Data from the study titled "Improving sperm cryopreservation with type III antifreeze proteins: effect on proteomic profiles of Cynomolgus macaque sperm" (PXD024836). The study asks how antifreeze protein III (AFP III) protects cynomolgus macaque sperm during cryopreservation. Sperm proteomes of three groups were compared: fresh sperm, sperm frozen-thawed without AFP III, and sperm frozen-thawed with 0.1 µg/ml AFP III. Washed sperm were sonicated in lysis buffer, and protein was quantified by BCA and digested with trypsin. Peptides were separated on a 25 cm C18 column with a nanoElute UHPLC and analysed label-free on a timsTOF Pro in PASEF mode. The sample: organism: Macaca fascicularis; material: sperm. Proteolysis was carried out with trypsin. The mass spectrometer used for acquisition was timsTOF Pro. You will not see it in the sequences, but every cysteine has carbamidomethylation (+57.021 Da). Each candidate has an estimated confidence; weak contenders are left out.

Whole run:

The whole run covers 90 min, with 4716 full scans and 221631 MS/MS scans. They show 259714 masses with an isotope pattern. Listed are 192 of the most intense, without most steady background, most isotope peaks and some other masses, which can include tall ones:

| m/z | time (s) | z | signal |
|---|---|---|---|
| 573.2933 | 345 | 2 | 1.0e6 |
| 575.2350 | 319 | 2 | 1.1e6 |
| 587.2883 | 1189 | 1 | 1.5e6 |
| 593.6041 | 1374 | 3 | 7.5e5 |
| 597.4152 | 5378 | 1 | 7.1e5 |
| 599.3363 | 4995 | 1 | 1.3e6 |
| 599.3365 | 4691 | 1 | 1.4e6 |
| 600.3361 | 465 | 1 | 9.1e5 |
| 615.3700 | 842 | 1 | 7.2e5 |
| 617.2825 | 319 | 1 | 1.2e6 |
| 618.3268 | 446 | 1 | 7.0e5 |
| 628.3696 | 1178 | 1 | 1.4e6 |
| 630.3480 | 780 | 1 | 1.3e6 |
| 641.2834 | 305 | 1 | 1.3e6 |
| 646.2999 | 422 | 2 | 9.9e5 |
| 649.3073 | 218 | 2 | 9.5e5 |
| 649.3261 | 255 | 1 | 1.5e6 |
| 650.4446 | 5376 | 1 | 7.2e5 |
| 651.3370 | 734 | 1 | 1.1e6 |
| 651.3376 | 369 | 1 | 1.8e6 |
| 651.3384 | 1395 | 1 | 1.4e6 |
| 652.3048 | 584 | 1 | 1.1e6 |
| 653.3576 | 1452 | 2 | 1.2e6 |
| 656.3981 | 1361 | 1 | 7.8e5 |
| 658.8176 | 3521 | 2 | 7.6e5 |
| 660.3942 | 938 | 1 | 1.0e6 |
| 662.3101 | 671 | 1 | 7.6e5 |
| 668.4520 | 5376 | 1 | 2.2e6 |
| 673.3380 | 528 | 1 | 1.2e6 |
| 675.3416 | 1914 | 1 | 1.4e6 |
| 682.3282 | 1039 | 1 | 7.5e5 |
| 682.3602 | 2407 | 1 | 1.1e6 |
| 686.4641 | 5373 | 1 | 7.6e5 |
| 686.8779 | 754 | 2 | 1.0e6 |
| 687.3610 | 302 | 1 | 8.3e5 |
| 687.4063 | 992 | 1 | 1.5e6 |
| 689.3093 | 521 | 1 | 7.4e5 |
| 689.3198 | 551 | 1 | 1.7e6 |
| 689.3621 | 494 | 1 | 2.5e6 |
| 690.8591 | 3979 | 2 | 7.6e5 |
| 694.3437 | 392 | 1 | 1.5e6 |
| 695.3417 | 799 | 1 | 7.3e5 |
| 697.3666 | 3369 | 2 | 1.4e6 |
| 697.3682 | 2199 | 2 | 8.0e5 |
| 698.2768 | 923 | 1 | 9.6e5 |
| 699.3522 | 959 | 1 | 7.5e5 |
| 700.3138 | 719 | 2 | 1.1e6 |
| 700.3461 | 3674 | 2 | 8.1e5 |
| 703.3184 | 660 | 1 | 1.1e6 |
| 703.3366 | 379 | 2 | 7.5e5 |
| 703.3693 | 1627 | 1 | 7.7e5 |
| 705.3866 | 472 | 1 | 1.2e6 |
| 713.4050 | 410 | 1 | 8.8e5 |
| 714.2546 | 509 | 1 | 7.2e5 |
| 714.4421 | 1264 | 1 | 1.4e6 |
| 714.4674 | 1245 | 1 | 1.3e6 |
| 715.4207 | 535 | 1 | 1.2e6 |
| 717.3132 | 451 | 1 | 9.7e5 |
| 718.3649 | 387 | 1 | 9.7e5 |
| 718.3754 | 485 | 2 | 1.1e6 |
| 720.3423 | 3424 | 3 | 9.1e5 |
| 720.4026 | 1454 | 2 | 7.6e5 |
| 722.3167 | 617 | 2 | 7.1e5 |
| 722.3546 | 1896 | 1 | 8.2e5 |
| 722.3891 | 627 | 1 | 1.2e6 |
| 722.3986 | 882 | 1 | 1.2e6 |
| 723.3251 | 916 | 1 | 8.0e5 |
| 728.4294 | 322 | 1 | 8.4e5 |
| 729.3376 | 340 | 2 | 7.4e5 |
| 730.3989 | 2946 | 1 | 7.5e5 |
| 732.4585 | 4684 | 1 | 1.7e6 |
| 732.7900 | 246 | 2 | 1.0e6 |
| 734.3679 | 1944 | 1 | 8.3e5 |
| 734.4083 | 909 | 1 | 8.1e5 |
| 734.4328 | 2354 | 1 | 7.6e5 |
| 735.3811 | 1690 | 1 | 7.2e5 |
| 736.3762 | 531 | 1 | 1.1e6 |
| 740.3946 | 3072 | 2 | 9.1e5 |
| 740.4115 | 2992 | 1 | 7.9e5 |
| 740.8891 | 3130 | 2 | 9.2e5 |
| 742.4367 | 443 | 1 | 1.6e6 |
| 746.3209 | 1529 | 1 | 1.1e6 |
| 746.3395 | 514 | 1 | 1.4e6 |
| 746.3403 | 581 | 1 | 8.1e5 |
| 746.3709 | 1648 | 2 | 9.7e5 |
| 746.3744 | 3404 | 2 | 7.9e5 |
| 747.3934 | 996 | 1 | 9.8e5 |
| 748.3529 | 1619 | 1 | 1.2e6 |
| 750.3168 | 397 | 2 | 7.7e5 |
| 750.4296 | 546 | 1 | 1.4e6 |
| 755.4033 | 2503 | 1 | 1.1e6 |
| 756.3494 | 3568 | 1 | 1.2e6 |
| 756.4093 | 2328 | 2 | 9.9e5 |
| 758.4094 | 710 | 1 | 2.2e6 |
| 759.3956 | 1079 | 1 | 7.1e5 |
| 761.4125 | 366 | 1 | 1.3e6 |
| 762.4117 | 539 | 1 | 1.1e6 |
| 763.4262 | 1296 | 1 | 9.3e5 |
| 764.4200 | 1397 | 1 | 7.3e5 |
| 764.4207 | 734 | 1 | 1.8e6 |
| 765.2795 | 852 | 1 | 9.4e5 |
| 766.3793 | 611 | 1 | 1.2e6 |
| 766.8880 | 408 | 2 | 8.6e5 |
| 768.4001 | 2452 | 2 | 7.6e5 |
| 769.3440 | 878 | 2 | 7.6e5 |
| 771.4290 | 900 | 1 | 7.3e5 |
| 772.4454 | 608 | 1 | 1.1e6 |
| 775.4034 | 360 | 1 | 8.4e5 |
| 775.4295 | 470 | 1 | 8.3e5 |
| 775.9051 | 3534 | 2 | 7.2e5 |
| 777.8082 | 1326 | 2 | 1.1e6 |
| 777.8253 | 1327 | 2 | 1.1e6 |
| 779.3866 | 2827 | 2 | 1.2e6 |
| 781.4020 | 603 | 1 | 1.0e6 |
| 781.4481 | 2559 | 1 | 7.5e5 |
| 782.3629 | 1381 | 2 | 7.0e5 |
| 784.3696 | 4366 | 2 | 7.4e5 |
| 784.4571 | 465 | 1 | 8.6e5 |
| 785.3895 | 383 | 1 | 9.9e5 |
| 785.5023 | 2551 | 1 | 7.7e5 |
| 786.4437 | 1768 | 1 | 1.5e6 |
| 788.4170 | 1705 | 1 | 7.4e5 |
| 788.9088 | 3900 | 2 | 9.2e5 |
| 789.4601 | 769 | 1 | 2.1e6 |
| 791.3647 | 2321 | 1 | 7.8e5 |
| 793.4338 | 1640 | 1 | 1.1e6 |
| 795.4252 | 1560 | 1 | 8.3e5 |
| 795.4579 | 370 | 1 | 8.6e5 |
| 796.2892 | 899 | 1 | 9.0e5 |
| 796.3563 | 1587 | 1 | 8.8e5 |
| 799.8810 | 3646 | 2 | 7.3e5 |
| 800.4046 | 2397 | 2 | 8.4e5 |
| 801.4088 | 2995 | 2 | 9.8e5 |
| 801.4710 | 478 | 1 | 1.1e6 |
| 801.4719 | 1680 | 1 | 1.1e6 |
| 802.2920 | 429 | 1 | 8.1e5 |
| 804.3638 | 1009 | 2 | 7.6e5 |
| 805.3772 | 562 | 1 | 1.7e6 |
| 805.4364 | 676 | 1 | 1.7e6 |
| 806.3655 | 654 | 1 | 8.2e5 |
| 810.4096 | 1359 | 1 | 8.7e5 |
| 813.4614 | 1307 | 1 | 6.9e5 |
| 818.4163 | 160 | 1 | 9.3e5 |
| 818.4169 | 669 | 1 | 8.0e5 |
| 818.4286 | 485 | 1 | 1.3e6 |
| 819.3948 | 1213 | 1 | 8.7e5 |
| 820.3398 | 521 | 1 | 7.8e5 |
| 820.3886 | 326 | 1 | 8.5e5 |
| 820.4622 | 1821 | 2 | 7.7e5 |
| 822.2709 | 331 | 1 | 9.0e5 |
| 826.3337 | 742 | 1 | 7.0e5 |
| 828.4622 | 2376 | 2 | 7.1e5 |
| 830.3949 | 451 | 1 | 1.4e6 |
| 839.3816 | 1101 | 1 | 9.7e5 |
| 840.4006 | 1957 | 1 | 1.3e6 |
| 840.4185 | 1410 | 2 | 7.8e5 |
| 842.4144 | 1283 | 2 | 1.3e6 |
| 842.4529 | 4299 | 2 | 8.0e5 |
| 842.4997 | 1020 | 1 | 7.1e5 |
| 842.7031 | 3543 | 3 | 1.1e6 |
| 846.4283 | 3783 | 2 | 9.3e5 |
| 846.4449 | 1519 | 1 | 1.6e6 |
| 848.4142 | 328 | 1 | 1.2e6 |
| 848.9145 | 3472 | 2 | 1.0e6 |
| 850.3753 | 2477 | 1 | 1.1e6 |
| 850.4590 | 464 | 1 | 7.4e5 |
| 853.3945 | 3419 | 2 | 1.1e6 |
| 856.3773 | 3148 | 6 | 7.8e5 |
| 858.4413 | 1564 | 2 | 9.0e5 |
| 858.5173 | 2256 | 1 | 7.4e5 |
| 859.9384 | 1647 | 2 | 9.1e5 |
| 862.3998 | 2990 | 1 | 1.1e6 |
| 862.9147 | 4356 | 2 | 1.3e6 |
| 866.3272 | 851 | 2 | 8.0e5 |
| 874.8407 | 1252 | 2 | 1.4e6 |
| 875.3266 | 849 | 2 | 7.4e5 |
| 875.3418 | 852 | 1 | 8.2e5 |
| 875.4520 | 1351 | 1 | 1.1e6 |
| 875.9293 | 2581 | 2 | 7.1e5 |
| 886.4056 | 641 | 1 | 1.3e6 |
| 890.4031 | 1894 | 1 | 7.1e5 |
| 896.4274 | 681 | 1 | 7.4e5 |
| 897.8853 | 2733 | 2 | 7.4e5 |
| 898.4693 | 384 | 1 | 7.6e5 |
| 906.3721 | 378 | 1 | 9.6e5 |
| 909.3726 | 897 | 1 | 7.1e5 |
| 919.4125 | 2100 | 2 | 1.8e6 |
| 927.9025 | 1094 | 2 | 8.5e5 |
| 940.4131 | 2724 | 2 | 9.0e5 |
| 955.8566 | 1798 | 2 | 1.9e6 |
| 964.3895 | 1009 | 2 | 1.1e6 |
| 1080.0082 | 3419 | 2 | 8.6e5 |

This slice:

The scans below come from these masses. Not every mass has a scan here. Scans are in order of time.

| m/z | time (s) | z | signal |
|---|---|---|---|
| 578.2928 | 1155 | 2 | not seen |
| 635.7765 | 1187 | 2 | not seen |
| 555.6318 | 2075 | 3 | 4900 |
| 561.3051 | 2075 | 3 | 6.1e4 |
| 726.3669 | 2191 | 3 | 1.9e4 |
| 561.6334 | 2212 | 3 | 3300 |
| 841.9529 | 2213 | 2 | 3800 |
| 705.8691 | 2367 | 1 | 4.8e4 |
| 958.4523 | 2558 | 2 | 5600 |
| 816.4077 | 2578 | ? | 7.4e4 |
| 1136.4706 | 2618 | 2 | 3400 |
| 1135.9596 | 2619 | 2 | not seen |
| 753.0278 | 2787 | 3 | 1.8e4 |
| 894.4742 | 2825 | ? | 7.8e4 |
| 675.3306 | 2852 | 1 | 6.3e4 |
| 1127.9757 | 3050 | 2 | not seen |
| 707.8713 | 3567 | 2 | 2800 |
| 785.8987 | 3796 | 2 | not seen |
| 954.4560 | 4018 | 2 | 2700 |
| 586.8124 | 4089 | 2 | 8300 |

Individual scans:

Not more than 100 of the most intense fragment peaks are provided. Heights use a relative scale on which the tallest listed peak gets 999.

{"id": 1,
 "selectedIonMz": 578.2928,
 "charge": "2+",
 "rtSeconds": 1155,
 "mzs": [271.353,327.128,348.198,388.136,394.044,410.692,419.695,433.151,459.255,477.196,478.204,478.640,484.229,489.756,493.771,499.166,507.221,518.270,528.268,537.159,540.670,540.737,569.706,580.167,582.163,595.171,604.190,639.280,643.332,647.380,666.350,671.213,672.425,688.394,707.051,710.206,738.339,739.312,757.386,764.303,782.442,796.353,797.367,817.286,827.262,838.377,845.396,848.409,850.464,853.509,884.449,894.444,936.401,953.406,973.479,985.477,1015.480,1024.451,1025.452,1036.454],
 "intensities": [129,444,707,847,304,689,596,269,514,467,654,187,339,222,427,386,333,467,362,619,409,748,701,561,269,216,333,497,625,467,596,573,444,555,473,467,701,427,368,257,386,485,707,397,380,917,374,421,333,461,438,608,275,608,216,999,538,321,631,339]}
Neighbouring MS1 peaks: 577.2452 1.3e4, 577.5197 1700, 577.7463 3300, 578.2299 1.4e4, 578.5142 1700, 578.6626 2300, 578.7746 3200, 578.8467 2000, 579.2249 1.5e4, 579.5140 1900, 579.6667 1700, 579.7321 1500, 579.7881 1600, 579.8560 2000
Ions assigned: none
Proposed sequence: not identified

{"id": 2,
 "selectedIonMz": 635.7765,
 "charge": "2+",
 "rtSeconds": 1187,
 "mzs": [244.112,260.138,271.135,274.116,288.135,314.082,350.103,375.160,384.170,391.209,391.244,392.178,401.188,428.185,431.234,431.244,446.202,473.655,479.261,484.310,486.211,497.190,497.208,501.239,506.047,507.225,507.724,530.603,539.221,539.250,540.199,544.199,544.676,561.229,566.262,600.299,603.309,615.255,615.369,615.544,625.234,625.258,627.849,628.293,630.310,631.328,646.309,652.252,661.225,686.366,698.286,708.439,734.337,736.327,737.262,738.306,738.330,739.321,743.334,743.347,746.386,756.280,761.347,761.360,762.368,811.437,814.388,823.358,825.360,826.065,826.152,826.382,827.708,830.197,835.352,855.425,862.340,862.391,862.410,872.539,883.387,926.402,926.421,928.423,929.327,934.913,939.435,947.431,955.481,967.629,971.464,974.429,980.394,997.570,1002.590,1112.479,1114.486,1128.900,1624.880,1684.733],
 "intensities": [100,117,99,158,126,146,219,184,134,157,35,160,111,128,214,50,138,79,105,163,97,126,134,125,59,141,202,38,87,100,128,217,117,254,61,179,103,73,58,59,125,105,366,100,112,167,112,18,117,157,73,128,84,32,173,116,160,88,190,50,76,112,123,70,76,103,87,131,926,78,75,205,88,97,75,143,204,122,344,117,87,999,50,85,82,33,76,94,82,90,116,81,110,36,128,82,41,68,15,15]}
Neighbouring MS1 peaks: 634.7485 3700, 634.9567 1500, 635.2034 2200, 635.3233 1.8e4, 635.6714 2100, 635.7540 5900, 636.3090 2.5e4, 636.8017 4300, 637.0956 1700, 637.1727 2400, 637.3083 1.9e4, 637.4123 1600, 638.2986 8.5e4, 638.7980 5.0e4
Ions assigned:
y5: 625.258
y6 +L: 738.330
y7 +S: 825.360
y8 +T: 926.421
y9 +W: 1112.479
b4: 446.202
b6 +SL: 646.309
y7-CH4SO: 761.360
y8-CH4SO: 862.410
b4-H2O: 428.185
b8-H2O: 862.391
Proposed sequence: ASWTSLSM(ox)DEK
Reliability: probable, 90%

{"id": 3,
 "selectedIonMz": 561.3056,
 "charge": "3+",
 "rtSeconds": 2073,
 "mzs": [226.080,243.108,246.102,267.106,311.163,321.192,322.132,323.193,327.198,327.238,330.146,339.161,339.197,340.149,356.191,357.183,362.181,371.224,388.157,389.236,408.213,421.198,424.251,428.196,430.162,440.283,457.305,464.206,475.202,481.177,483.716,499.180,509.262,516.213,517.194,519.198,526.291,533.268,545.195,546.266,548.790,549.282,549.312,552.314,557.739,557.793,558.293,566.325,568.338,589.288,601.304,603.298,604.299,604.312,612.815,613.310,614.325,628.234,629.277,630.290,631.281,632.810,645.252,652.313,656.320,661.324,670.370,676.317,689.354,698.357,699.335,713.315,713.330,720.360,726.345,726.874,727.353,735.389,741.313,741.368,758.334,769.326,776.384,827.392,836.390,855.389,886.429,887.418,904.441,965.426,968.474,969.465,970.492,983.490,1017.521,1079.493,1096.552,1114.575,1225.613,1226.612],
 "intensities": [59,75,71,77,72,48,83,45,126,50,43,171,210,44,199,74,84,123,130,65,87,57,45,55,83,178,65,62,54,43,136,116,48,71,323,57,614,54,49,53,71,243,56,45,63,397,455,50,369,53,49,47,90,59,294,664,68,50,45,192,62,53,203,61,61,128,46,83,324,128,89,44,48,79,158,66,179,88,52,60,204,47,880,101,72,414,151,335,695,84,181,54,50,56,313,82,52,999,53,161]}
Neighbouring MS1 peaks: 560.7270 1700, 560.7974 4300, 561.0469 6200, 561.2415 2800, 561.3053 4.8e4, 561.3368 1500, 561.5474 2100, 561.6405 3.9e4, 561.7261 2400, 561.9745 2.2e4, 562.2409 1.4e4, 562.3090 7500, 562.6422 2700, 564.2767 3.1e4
Ions assigned:
y3 +ELK: 389.236
y4 +H: 526.291
y5 +Y: 689.354
y6 +S: 776.384
y7 +Q: 904.441
y8 +L: 1017.521
y8++: 509.262
y9 +P: 1114.575
y9++: 557.793
y12++ +LNQ: 735.389
b4: 440.283
b5 +Q: 568.338
y3-H2O: 371.224
y7-H2O: 886.429
y7-NH3: 887.418
y9-H2O: 1096.552
y9-H2O++: 548.790
y9-NH3++: 549.282
y10-NH3: 1225.613
y10-H2O++: 612.815
y10-NH3++: 613.310
y12-NH3++: 726.874
int(NQ): 243.108
int(HE): 267.106
int(VLN): 327.198
int(QPL): 339.197
int(LNQ): 356.191
int(SYH): 388.157
int(QSYH): 516.213
int(SYHE): 517.194
int(PLQSY): 589.288
int(PLQSYH): 726.345
y9++ M+1: 558.293
Proposed sequence: LVLNQPLQSYHELK
Reliability: confident, 98%

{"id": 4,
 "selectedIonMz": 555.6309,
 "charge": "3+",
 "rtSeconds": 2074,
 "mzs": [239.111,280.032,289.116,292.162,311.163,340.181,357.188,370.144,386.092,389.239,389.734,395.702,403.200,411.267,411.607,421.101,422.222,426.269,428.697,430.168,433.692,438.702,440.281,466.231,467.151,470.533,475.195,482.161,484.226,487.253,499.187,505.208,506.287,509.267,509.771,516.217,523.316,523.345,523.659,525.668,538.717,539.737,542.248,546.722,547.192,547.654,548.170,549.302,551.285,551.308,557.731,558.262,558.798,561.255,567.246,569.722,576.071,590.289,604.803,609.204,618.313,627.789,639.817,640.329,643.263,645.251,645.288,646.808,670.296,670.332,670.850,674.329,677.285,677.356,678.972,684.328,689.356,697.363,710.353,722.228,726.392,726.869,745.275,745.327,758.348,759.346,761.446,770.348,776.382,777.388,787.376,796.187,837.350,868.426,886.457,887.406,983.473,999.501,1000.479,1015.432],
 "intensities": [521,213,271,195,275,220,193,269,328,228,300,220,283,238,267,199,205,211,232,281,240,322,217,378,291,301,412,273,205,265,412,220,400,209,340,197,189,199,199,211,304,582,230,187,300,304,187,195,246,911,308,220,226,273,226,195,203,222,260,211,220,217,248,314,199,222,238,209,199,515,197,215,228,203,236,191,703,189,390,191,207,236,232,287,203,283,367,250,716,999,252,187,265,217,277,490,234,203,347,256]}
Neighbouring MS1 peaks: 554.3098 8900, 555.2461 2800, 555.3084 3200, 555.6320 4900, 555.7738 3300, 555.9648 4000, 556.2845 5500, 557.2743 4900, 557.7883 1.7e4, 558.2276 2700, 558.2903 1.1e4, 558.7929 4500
Ions assigned:
y3 +ELK: 389.239
y5 +YH: 689.356
y6 +S: 776.382
y8++ +LQ: 509.267
y11++ +NQ(-nh3)P: 670.332
y12++ +L: 726.869
b4: 440.281
b5 +Q(-nh3): 551.308
b7 +PL: 761.446
y6-NH3: 759.346
y7-NH3: 887.406
y8-H2O: 999.501
y8-NH3: 1000.479
y10-NH3++: 604.803
a5: 523.316
Proposed sequence: LVLNQ(-nh3)PLQSYHELK
Reliability: possible, 40%
Other candidates: LVLNQPLQ(-nh3)SYHELK - unlikely, 25%; LVLN(-nh3)QPLQSYHELK - unlikely, 10%

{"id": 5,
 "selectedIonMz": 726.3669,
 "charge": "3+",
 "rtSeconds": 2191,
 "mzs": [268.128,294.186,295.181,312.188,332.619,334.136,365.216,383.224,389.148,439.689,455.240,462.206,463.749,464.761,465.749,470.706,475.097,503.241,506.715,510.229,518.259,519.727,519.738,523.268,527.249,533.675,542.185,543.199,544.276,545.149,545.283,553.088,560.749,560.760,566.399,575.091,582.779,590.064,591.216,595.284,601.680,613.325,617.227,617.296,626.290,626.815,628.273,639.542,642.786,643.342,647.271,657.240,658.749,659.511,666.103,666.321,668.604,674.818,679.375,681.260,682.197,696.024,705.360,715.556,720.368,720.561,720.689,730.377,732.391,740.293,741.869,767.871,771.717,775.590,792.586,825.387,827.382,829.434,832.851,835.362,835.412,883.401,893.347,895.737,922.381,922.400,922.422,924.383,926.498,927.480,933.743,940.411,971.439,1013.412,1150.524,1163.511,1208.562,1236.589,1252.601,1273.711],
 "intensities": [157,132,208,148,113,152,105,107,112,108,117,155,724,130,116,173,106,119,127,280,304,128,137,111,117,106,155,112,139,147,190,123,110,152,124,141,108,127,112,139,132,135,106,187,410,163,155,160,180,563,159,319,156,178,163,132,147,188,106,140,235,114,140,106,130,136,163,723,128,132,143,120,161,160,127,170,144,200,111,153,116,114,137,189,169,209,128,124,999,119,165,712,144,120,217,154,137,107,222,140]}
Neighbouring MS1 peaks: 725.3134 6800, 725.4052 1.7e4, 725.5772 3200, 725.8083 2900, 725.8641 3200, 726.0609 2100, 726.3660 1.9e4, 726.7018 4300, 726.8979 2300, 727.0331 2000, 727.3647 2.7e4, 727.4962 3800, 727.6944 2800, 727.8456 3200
Ions assigned:
y5: 544.276
y6 +V: 643.342
y7 +S: 730.377
y8 +V: 829.434
y9 +P: 926.498
y9++: 463.749
b7: 740.293
b9 +IS: 940.411
b9++: 470.706
b12++ +PLT: 626.290
b13++ +P: 674.818
b15++ +VS: 767.871
y5-NH3: 527.249
y9-NH3++: 455.240
b8-H2O: 835.362
b9-H2O: 922.400
b10-H2O++: 510.229
b12-H2O++: 617.296
prec-NH3+++: 720.689
int(PTI): 312.188
int(PVSV): 383.224
Proposed sequence: MGSHEPTISPLTPVSVSPANR
Reliability: probable, 90%

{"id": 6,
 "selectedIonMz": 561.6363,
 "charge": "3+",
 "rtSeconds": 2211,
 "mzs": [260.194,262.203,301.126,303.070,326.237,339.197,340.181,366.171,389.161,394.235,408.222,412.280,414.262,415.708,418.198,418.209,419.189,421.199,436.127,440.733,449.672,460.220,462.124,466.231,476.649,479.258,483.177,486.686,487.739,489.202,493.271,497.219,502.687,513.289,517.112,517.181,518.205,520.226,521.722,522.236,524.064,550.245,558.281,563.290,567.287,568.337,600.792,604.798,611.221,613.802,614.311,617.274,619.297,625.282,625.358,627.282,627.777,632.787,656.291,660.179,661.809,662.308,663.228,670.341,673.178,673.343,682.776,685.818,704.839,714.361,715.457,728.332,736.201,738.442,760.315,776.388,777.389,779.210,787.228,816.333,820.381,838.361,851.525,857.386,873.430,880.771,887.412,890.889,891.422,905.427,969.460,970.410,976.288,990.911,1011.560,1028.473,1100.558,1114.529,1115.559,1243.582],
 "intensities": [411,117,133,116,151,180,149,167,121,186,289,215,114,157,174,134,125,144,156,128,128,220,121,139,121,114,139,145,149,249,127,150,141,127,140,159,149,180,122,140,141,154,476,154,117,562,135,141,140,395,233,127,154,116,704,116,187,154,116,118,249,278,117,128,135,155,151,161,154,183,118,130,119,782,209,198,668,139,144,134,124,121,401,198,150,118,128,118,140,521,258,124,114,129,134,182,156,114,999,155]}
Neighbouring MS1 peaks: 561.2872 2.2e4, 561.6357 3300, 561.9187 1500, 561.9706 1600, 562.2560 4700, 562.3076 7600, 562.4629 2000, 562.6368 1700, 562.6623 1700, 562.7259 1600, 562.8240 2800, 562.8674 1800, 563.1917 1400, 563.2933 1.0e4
Ions assigned:
y2 +LK: 260.194
y6: 776.388
y7 +Q(deam): 905.427
y9 +PL: 1115.559
y9++: 558.281
b3 +LVL: 326.237
b5 +NQ: 568.337
y7-H2O: 887.412
y10-NH3++: 613.802
int(QPL): 339.197
int(PLQ(deam)): 340.181
Proposed sequence: LVLNQPLQ(deam)SYHELK
Reliability: possible, 45%

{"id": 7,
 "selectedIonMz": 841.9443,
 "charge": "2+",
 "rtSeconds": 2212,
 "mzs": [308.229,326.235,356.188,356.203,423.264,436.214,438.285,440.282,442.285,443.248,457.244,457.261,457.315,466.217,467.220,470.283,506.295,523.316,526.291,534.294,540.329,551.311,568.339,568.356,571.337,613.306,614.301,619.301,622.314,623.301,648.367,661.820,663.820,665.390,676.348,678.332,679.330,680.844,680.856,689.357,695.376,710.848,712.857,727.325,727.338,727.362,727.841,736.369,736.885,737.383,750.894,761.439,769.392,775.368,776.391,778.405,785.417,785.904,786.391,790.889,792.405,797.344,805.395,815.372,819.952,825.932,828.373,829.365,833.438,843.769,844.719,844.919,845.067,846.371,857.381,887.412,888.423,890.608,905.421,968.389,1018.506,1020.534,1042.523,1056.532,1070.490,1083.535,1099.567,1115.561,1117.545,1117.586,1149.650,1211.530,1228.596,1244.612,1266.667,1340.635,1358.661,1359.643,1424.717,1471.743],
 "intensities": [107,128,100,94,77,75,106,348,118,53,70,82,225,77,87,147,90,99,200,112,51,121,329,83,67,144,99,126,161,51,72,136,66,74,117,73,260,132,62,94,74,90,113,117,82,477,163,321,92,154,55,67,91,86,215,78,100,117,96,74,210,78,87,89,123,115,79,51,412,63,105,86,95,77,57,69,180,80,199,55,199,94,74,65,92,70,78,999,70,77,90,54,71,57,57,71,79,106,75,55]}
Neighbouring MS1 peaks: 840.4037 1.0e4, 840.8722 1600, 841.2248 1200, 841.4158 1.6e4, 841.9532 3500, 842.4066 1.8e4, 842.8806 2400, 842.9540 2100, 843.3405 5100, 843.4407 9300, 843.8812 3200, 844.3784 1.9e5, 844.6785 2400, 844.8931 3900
Relative to scan 3, the neutral mass is about 0.98 Da heavier. Shared peaks include scan 3's b4, b5, y4, y5 and y6. Moved by the same mass: that scan's y7 to 905.421, y8 to 1018.506, y9 to 1115.561.
Ions assigned:
y4: 526.291
y5 +Y: 689.357
y6 +S: 776.391
y7 +Q(deam): 905.421
y8 +L: 1018.506
y9 +P: 1115.561
y10++ +Q: 622.314
y11++ +N: 679.330
y13++ +VL: 785.417
b3 +LVL: 326.235
b4 +N: 440.282
b5 +Q: 568.339
b6 +P: 665.390
y7-H2O: 887.412
y10-H2O++: 613.306
y11-NH3: 1340.635
y12-NH3++: 727.362
b3-H2O: 308.229
b5-NH3: 551.311
b6-NH3: 648.367
b7-NH3: 761.439
prec-NH3++: 833.438
int(LNQ): 356.188
int(PLQ(deam)SYH): 727.338
Proposed sequence: LVLNQPLQ(deam)SYHELK
Reliability: confident, 99%

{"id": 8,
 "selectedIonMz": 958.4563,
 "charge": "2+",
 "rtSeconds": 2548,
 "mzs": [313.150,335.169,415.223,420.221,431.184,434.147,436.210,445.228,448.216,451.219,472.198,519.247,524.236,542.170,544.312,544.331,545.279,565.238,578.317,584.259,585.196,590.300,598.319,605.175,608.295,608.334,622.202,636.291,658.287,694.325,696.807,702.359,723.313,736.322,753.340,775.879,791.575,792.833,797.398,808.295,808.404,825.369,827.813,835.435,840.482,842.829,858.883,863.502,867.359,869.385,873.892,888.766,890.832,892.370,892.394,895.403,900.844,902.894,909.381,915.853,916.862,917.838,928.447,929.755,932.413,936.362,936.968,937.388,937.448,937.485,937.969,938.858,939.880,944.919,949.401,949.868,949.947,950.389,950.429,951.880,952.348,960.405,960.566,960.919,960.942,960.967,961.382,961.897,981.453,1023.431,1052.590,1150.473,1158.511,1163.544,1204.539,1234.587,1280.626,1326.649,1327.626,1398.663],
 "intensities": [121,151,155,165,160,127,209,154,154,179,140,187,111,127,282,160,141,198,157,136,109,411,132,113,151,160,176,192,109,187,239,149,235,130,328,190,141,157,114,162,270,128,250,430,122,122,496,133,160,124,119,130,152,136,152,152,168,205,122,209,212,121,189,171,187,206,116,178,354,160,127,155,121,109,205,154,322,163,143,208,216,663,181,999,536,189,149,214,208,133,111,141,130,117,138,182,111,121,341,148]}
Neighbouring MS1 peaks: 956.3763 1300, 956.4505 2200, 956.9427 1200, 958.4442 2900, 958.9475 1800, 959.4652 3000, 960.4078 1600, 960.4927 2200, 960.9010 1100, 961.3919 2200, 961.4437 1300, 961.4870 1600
Ions assigned:
y4: 544.312
y6 +YQ: 835.435
y10: 1326.649
b3 +FEK(carb): 448.216
b4 +A: 519.247
b5 +A: 590.300
b6 +Y: 753.340
b3-NH3: 431.184
b6-NH3: 736.322
a3: 420.221
prec-NH3++: 949.947
Proposed sequence: FEK(carb)AAYDNVYQQLQR
Reliability: unlikely, 25%

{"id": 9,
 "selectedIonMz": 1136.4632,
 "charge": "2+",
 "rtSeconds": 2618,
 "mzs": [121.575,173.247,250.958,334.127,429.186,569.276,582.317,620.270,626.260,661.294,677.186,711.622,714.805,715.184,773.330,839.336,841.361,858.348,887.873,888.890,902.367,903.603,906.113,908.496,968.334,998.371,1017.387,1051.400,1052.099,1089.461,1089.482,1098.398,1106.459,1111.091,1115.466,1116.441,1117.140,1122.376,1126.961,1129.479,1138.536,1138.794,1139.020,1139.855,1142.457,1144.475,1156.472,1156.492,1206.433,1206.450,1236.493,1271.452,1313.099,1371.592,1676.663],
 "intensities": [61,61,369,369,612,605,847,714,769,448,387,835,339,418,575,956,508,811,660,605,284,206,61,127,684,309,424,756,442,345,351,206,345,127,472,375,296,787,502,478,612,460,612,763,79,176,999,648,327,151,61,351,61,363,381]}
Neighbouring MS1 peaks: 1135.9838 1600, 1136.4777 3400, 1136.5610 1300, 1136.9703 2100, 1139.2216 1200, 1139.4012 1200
Ions assigned:
y9: 1156.492
b7: 902.367
b8 +D: 1017.387
b9 +V: 1116.441
b5-H2O: 626.260
Proposed sequence: FDAYFQ(deam)EDVPM(ox)STEEQYR
Reliability: unlikely, 30%

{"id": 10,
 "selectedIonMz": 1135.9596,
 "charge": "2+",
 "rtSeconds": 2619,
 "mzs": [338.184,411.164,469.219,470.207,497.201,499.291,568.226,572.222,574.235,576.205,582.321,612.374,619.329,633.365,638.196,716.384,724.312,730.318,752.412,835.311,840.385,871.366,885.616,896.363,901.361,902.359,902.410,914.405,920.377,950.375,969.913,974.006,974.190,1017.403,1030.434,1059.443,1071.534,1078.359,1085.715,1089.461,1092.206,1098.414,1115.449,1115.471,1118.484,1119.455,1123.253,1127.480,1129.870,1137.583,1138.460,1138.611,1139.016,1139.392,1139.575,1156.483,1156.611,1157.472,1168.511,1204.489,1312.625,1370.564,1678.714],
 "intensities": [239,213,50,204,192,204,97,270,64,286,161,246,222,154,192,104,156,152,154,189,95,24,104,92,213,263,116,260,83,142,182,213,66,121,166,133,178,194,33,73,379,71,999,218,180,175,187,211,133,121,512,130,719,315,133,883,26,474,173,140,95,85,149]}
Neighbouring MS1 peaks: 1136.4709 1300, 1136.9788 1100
Ions assigned:
y2 +YR: 338.184
y5 +EEQ: 724.312
y8 +M(ox)ST: 1059.443
y9 +P: 1156.483
y11 +DV: 1370.564
b4: 497.201
b7 +FQE: 901.361
b9 +DV: 1115.471
y9-H2O: 1138.460
b9-NH3: 1098.414
prec-NH3++: 1127.480
Proposed sequence: FDAYFQEDVPM(ox)STEEQYR
Reliability: probable, 90%

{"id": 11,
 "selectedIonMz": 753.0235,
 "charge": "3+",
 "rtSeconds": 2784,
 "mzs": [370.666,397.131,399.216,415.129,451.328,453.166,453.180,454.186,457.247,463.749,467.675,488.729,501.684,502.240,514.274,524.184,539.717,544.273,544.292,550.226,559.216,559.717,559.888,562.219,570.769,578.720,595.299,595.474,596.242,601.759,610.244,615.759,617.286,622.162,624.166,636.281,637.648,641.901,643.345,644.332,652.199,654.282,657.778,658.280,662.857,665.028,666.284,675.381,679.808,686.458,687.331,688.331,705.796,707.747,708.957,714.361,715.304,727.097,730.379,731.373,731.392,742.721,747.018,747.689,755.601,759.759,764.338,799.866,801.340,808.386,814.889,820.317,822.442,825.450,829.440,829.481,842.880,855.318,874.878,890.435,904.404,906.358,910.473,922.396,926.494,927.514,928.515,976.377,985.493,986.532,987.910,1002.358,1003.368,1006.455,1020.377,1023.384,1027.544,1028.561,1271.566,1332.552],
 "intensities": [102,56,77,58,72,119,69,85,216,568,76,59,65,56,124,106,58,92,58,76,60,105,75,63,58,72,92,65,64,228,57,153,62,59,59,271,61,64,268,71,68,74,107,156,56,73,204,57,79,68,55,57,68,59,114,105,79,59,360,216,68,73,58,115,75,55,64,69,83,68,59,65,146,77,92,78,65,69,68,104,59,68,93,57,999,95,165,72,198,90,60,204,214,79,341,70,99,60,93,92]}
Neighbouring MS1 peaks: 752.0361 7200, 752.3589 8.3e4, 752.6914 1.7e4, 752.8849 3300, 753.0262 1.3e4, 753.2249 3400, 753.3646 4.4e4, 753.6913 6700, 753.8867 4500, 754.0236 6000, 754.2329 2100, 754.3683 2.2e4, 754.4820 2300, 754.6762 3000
Against scan 5, the neutral mass is about 79.97 Da heavier. Recurring here: scan 5's y5, y6, y7, y8, y9 and y9++. Shifted by that mass, divided by the ion's charge: that scan's b9 to 1020.377, b12++ to 666.284.
Ions assigned:
y4: 457.247
y5 +S: 544.273
y6 +V: 643.345
y7 +S: 730.379
y8 +V: 829.440
y9 +P: 926.494
y9++: 463.749
y10 +T: 1027.544
y10++: 514.274
y13++ +SPL: 662.857
b5: 622.162
b9: 1020.377
b10++ +P: 559.216
b11++ +L: 615.759
b12++ +T: 666.284
b14++ +PV: 764.338
b5-H3PO4: 524.184
b9-H3PO4: 922.396
b9-H2O: 1002.358
b9-H2O++: 501.684
b12-H3PO4++: 617.286
b13-H2O++: 705.796
prec-H2O+++: 747.018
b9-H2O M+1: 1003.368
Proposed sequence: MGS(ph)HEPTISPLTPVSVSPANR
Reliability: probable, 90%

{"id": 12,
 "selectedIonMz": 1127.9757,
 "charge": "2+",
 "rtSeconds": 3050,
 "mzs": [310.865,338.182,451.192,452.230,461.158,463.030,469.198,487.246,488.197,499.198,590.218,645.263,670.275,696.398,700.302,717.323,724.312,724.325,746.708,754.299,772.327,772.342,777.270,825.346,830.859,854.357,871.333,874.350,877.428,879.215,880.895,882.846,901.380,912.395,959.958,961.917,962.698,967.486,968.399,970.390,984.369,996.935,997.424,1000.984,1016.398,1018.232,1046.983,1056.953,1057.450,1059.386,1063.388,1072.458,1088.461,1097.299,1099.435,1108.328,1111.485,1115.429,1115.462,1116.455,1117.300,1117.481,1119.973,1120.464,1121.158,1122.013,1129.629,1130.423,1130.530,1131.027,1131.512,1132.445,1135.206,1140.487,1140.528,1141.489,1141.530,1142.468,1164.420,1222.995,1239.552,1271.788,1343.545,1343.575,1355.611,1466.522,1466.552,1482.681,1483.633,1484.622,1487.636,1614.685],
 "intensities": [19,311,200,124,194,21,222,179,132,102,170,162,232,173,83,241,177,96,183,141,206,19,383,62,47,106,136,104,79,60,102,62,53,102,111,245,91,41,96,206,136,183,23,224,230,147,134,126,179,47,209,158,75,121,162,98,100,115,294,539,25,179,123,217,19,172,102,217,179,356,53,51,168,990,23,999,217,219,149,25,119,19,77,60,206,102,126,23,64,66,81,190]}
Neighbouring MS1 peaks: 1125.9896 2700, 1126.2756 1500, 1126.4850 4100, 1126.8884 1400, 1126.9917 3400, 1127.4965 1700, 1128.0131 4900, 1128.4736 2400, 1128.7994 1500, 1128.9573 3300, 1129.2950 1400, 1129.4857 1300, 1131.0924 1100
Against scan 10, the neutral mass is about 15.97 Da lighter. Recurring here: scan 10's b7, b9, y2 and y5.
Ions assigned:
y2 +YR: 338.182
y5 +EEQ: 724.325
y7 +ST: 912.395
y9 +PM: 1140.487
y10 +V: 1239.552
y12 +ED: 1483.633
y16++: 996.935
b6: 772.327
b7 +E: 901.380
b8 +D: 1016.398
b9 +V: 1115.462
b11 +PM: 1343.575
y9 M+1: 1141.489
Proposed sequence: FDAYFQEDVPMSTEEQYR
Reliability: probable, 90%

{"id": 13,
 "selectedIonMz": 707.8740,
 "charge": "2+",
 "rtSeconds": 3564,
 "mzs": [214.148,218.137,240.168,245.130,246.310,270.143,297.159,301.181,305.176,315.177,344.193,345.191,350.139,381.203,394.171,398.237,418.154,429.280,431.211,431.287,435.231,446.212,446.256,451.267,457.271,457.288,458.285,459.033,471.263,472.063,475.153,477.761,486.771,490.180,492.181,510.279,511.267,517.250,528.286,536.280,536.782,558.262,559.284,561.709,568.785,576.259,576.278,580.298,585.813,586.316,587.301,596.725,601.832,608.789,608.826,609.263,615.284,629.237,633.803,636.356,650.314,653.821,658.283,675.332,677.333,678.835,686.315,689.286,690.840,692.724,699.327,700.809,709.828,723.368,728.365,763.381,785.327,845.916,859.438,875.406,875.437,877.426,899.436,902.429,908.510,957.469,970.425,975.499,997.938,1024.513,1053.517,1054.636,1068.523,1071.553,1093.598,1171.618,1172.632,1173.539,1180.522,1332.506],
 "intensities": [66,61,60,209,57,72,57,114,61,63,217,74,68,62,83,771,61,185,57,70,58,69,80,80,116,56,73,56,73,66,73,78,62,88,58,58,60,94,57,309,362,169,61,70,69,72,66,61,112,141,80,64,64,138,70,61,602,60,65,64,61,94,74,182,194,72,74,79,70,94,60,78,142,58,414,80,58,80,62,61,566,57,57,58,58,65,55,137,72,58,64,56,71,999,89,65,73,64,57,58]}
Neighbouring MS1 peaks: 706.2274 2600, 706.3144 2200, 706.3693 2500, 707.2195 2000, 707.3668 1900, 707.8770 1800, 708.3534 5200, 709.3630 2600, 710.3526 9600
Ions assigned:
y3 +PGK: 301.181
y4 +P: 398.237
y5 +C: 558.262
y6 +G: 615.284
y7 +I: 728.365
y8 +F: 875.437
y10 +PV: 1071.553
y10++: 536.280
y11++ +V: 585.813
b2 +LM: 245.130
b3 +V: 344.193
y4-NH3: 381.203
y9-NH3: 957.469
y10++ M+1: 536.782
y11++ M+1: 586.316
Proposed sequence: LMVPVFIGCPPGK
Reliability: confident, 99%

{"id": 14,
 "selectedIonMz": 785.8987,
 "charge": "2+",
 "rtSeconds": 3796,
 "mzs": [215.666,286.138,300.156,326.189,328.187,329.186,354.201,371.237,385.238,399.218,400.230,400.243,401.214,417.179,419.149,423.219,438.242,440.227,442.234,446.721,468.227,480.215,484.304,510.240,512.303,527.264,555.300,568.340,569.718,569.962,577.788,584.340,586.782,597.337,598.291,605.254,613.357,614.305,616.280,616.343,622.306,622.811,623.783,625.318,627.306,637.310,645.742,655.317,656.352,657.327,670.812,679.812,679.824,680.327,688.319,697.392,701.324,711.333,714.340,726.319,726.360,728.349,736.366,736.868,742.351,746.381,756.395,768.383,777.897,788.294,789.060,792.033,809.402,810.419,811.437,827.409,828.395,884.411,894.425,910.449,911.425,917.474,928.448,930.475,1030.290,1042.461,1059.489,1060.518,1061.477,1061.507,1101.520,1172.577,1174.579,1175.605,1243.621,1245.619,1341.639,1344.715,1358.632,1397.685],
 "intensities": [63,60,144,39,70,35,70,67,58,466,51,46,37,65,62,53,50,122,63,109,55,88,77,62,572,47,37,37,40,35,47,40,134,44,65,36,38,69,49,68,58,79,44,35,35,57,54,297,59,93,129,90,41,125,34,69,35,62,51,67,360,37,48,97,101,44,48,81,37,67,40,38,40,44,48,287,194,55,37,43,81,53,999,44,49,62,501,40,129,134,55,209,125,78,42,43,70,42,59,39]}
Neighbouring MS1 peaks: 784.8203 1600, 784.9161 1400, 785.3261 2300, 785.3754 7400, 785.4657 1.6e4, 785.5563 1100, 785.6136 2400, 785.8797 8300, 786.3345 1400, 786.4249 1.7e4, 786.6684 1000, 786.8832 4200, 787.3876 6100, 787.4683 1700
Ions assigned:
y3 +HQR: 440.227
y4 +S: 527.264
y5 +Q: 655.317
y6 +A: 726.360
y7 +T: 827.409
y8 +T: 928.448
y9 +M: 1059.489
y10 +I: 1172.577
y10++: 586.782
y11 +A: 1243.621
y11++: 622.306
y12 +D: 1358.632
y12++: 679.824
y13++ +I: 736.366
b3 +VID: 328.187
b4 +A: 399.218
b5 +I: 512.303
y4-NH3: 510.240
y5-H2O: 637.310
y7-H2O: 809.402
y8-H2O: 910.449
y8-NH3: 911.425
y9-NH3: 1042.461
y10-H2O++: 577.788
y12-NH3: 1341.639
y12-H2O++: 670.812
int(IDA): 300.156
y11++ M+1: 622.811
Proposed sequence: VIDAIMTTAQSHQR
Reliability: confident, 99%

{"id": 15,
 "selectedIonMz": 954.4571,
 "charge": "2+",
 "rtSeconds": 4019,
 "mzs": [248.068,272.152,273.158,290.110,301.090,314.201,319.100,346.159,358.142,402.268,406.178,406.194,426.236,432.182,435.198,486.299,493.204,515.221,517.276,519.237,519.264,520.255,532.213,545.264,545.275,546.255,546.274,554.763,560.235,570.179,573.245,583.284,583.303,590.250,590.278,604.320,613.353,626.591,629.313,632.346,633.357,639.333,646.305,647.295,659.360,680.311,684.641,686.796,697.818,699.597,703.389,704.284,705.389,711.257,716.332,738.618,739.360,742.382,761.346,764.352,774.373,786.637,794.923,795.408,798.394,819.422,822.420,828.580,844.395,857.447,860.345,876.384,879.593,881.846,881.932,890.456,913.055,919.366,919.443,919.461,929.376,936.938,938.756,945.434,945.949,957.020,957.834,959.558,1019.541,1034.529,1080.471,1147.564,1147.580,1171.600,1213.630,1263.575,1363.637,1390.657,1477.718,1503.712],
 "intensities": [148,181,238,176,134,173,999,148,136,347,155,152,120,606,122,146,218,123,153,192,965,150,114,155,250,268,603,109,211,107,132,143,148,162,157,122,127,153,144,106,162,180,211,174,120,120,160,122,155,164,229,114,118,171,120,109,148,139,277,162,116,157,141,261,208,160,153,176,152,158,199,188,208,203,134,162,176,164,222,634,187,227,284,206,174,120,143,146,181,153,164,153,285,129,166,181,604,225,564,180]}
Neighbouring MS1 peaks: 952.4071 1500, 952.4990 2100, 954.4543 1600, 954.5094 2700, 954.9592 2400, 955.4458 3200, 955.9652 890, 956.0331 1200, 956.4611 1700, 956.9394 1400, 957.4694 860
Ions assigned:
y3 +CAR: 406.194
y4 +I: 519.264
y5 +I: 632.346
y6 +A: 703.389
y8 +TD: 919.461
y10 +DL: 1147.580
y12 +TD: 1363.637
y14++ +LI: 795.408
b2 +CS: 248.068
b3 +A: 319.100
b4 +L: 432.182
b5 +I: 545.275
b7 +TD: 761.346
b8 +D: 876.384
y15-NH3++: 822.420
b3-H2O: 301.090
a5: 517.276
prec-NH3++: 945.949
Proposed sequence: CSALITDDLTDAIICAR
Reliability: confident, 99%

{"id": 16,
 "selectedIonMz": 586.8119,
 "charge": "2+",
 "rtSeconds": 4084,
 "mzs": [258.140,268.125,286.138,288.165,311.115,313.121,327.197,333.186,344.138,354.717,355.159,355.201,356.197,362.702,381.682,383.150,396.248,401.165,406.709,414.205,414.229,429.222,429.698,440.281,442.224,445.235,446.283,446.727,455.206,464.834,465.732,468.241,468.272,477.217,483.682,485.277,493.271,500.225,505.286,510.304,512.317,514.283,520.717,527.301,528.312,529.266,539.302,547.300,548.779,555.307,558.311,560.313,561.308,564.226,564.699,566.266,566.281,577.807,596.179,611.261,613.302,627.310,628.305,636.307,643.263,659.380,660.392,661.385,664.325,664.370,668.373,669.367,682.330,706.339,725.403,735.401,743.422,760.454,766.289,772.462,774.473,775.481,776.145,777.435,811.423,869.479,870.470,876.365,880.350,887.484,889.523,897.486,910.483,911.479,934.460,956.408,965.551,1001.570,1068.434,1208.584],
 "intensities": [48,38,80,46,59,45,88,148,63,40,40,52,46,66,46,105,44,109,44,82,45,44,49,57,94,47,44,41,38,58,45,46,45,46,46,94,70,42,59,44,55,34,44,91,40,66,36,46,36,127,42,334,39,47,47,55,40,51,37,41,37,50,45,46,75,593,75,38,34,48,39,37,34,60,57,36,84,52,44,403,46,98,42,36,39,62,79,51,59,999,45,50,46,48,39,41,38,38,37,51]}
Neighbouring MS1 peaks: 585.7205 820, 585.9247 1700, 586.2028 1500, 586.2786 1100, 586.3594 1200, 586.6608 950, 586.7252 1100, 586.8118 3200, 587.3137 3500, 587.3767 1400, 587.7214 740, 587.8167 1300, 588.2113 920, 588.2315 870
Ions assigned:
y2 +WK: 333.186
y3 +I: 446.283
y4 +N: 560.313
y5 +V: 659.380
y6 +L: 772.462
y7 +D: 887.484
b3 +DGL: 286.138
b4 +D: 401.165
b6 +LV: 613.302
y7-H2O: 869.479
y7-NH3: 870.470
b3-H2O: 268.125
b4-H2O: 383.150
a3: 258.140
prec-H2O++: 577.807
int(LVN): 327.197
int(LVNI): 440.281
int(DLVN): 442.224
Proposed sequence: DGLDLVNIWK
Reliability: confident, 99%

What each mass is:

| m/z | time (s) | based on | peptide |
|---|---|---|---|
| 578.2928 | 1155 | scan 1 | unlabelled |
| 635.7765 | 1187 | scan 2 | ASWTSLSM(ox)DEK |
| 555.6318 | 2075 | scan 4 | LVLNQ(-nh3)PLQSYHELK (only a guess) |
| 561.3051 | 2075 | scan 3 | LVLNQPLQSYHELK |
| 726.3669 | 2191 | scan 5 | MGSHEPTISPLTPVSVSPANR |
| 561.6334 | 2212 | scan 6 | LVLNQPLQ(deam)SYHELK (only a guess) |
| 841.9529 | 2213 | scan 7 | LVLNQPLQ(deam)SYHELK |
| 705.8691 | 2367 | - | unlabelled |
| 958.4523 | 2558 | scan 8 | FEK(carb)AAYDNVYQQLQR (only a guess) |
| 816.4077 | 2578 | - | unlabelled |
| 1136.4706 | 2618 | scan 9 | FDAYFQ(deam)EDVPM(ox)STEEQYR (only a guess) |
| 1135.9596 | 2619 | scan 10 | FDAYFQEDVPM(ox)STEEQYR |
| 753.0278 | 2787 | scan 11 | MGS(ph)HEPTISPLTPVSVSPANR |
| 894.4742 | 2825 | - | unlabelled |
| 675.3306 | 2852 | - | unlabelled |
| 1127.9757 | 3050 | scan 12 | FDAYFQEDVPMSTEEQYR |
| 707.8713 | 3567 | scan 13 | LMVPVFIGCPPGK |
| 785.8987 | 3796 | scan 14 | VIDAIMTTAQSHQR |
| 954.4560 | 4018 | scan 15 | CSALITDDLTDAIICAR |
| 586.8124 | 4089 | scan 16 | DGLDLVNIWK |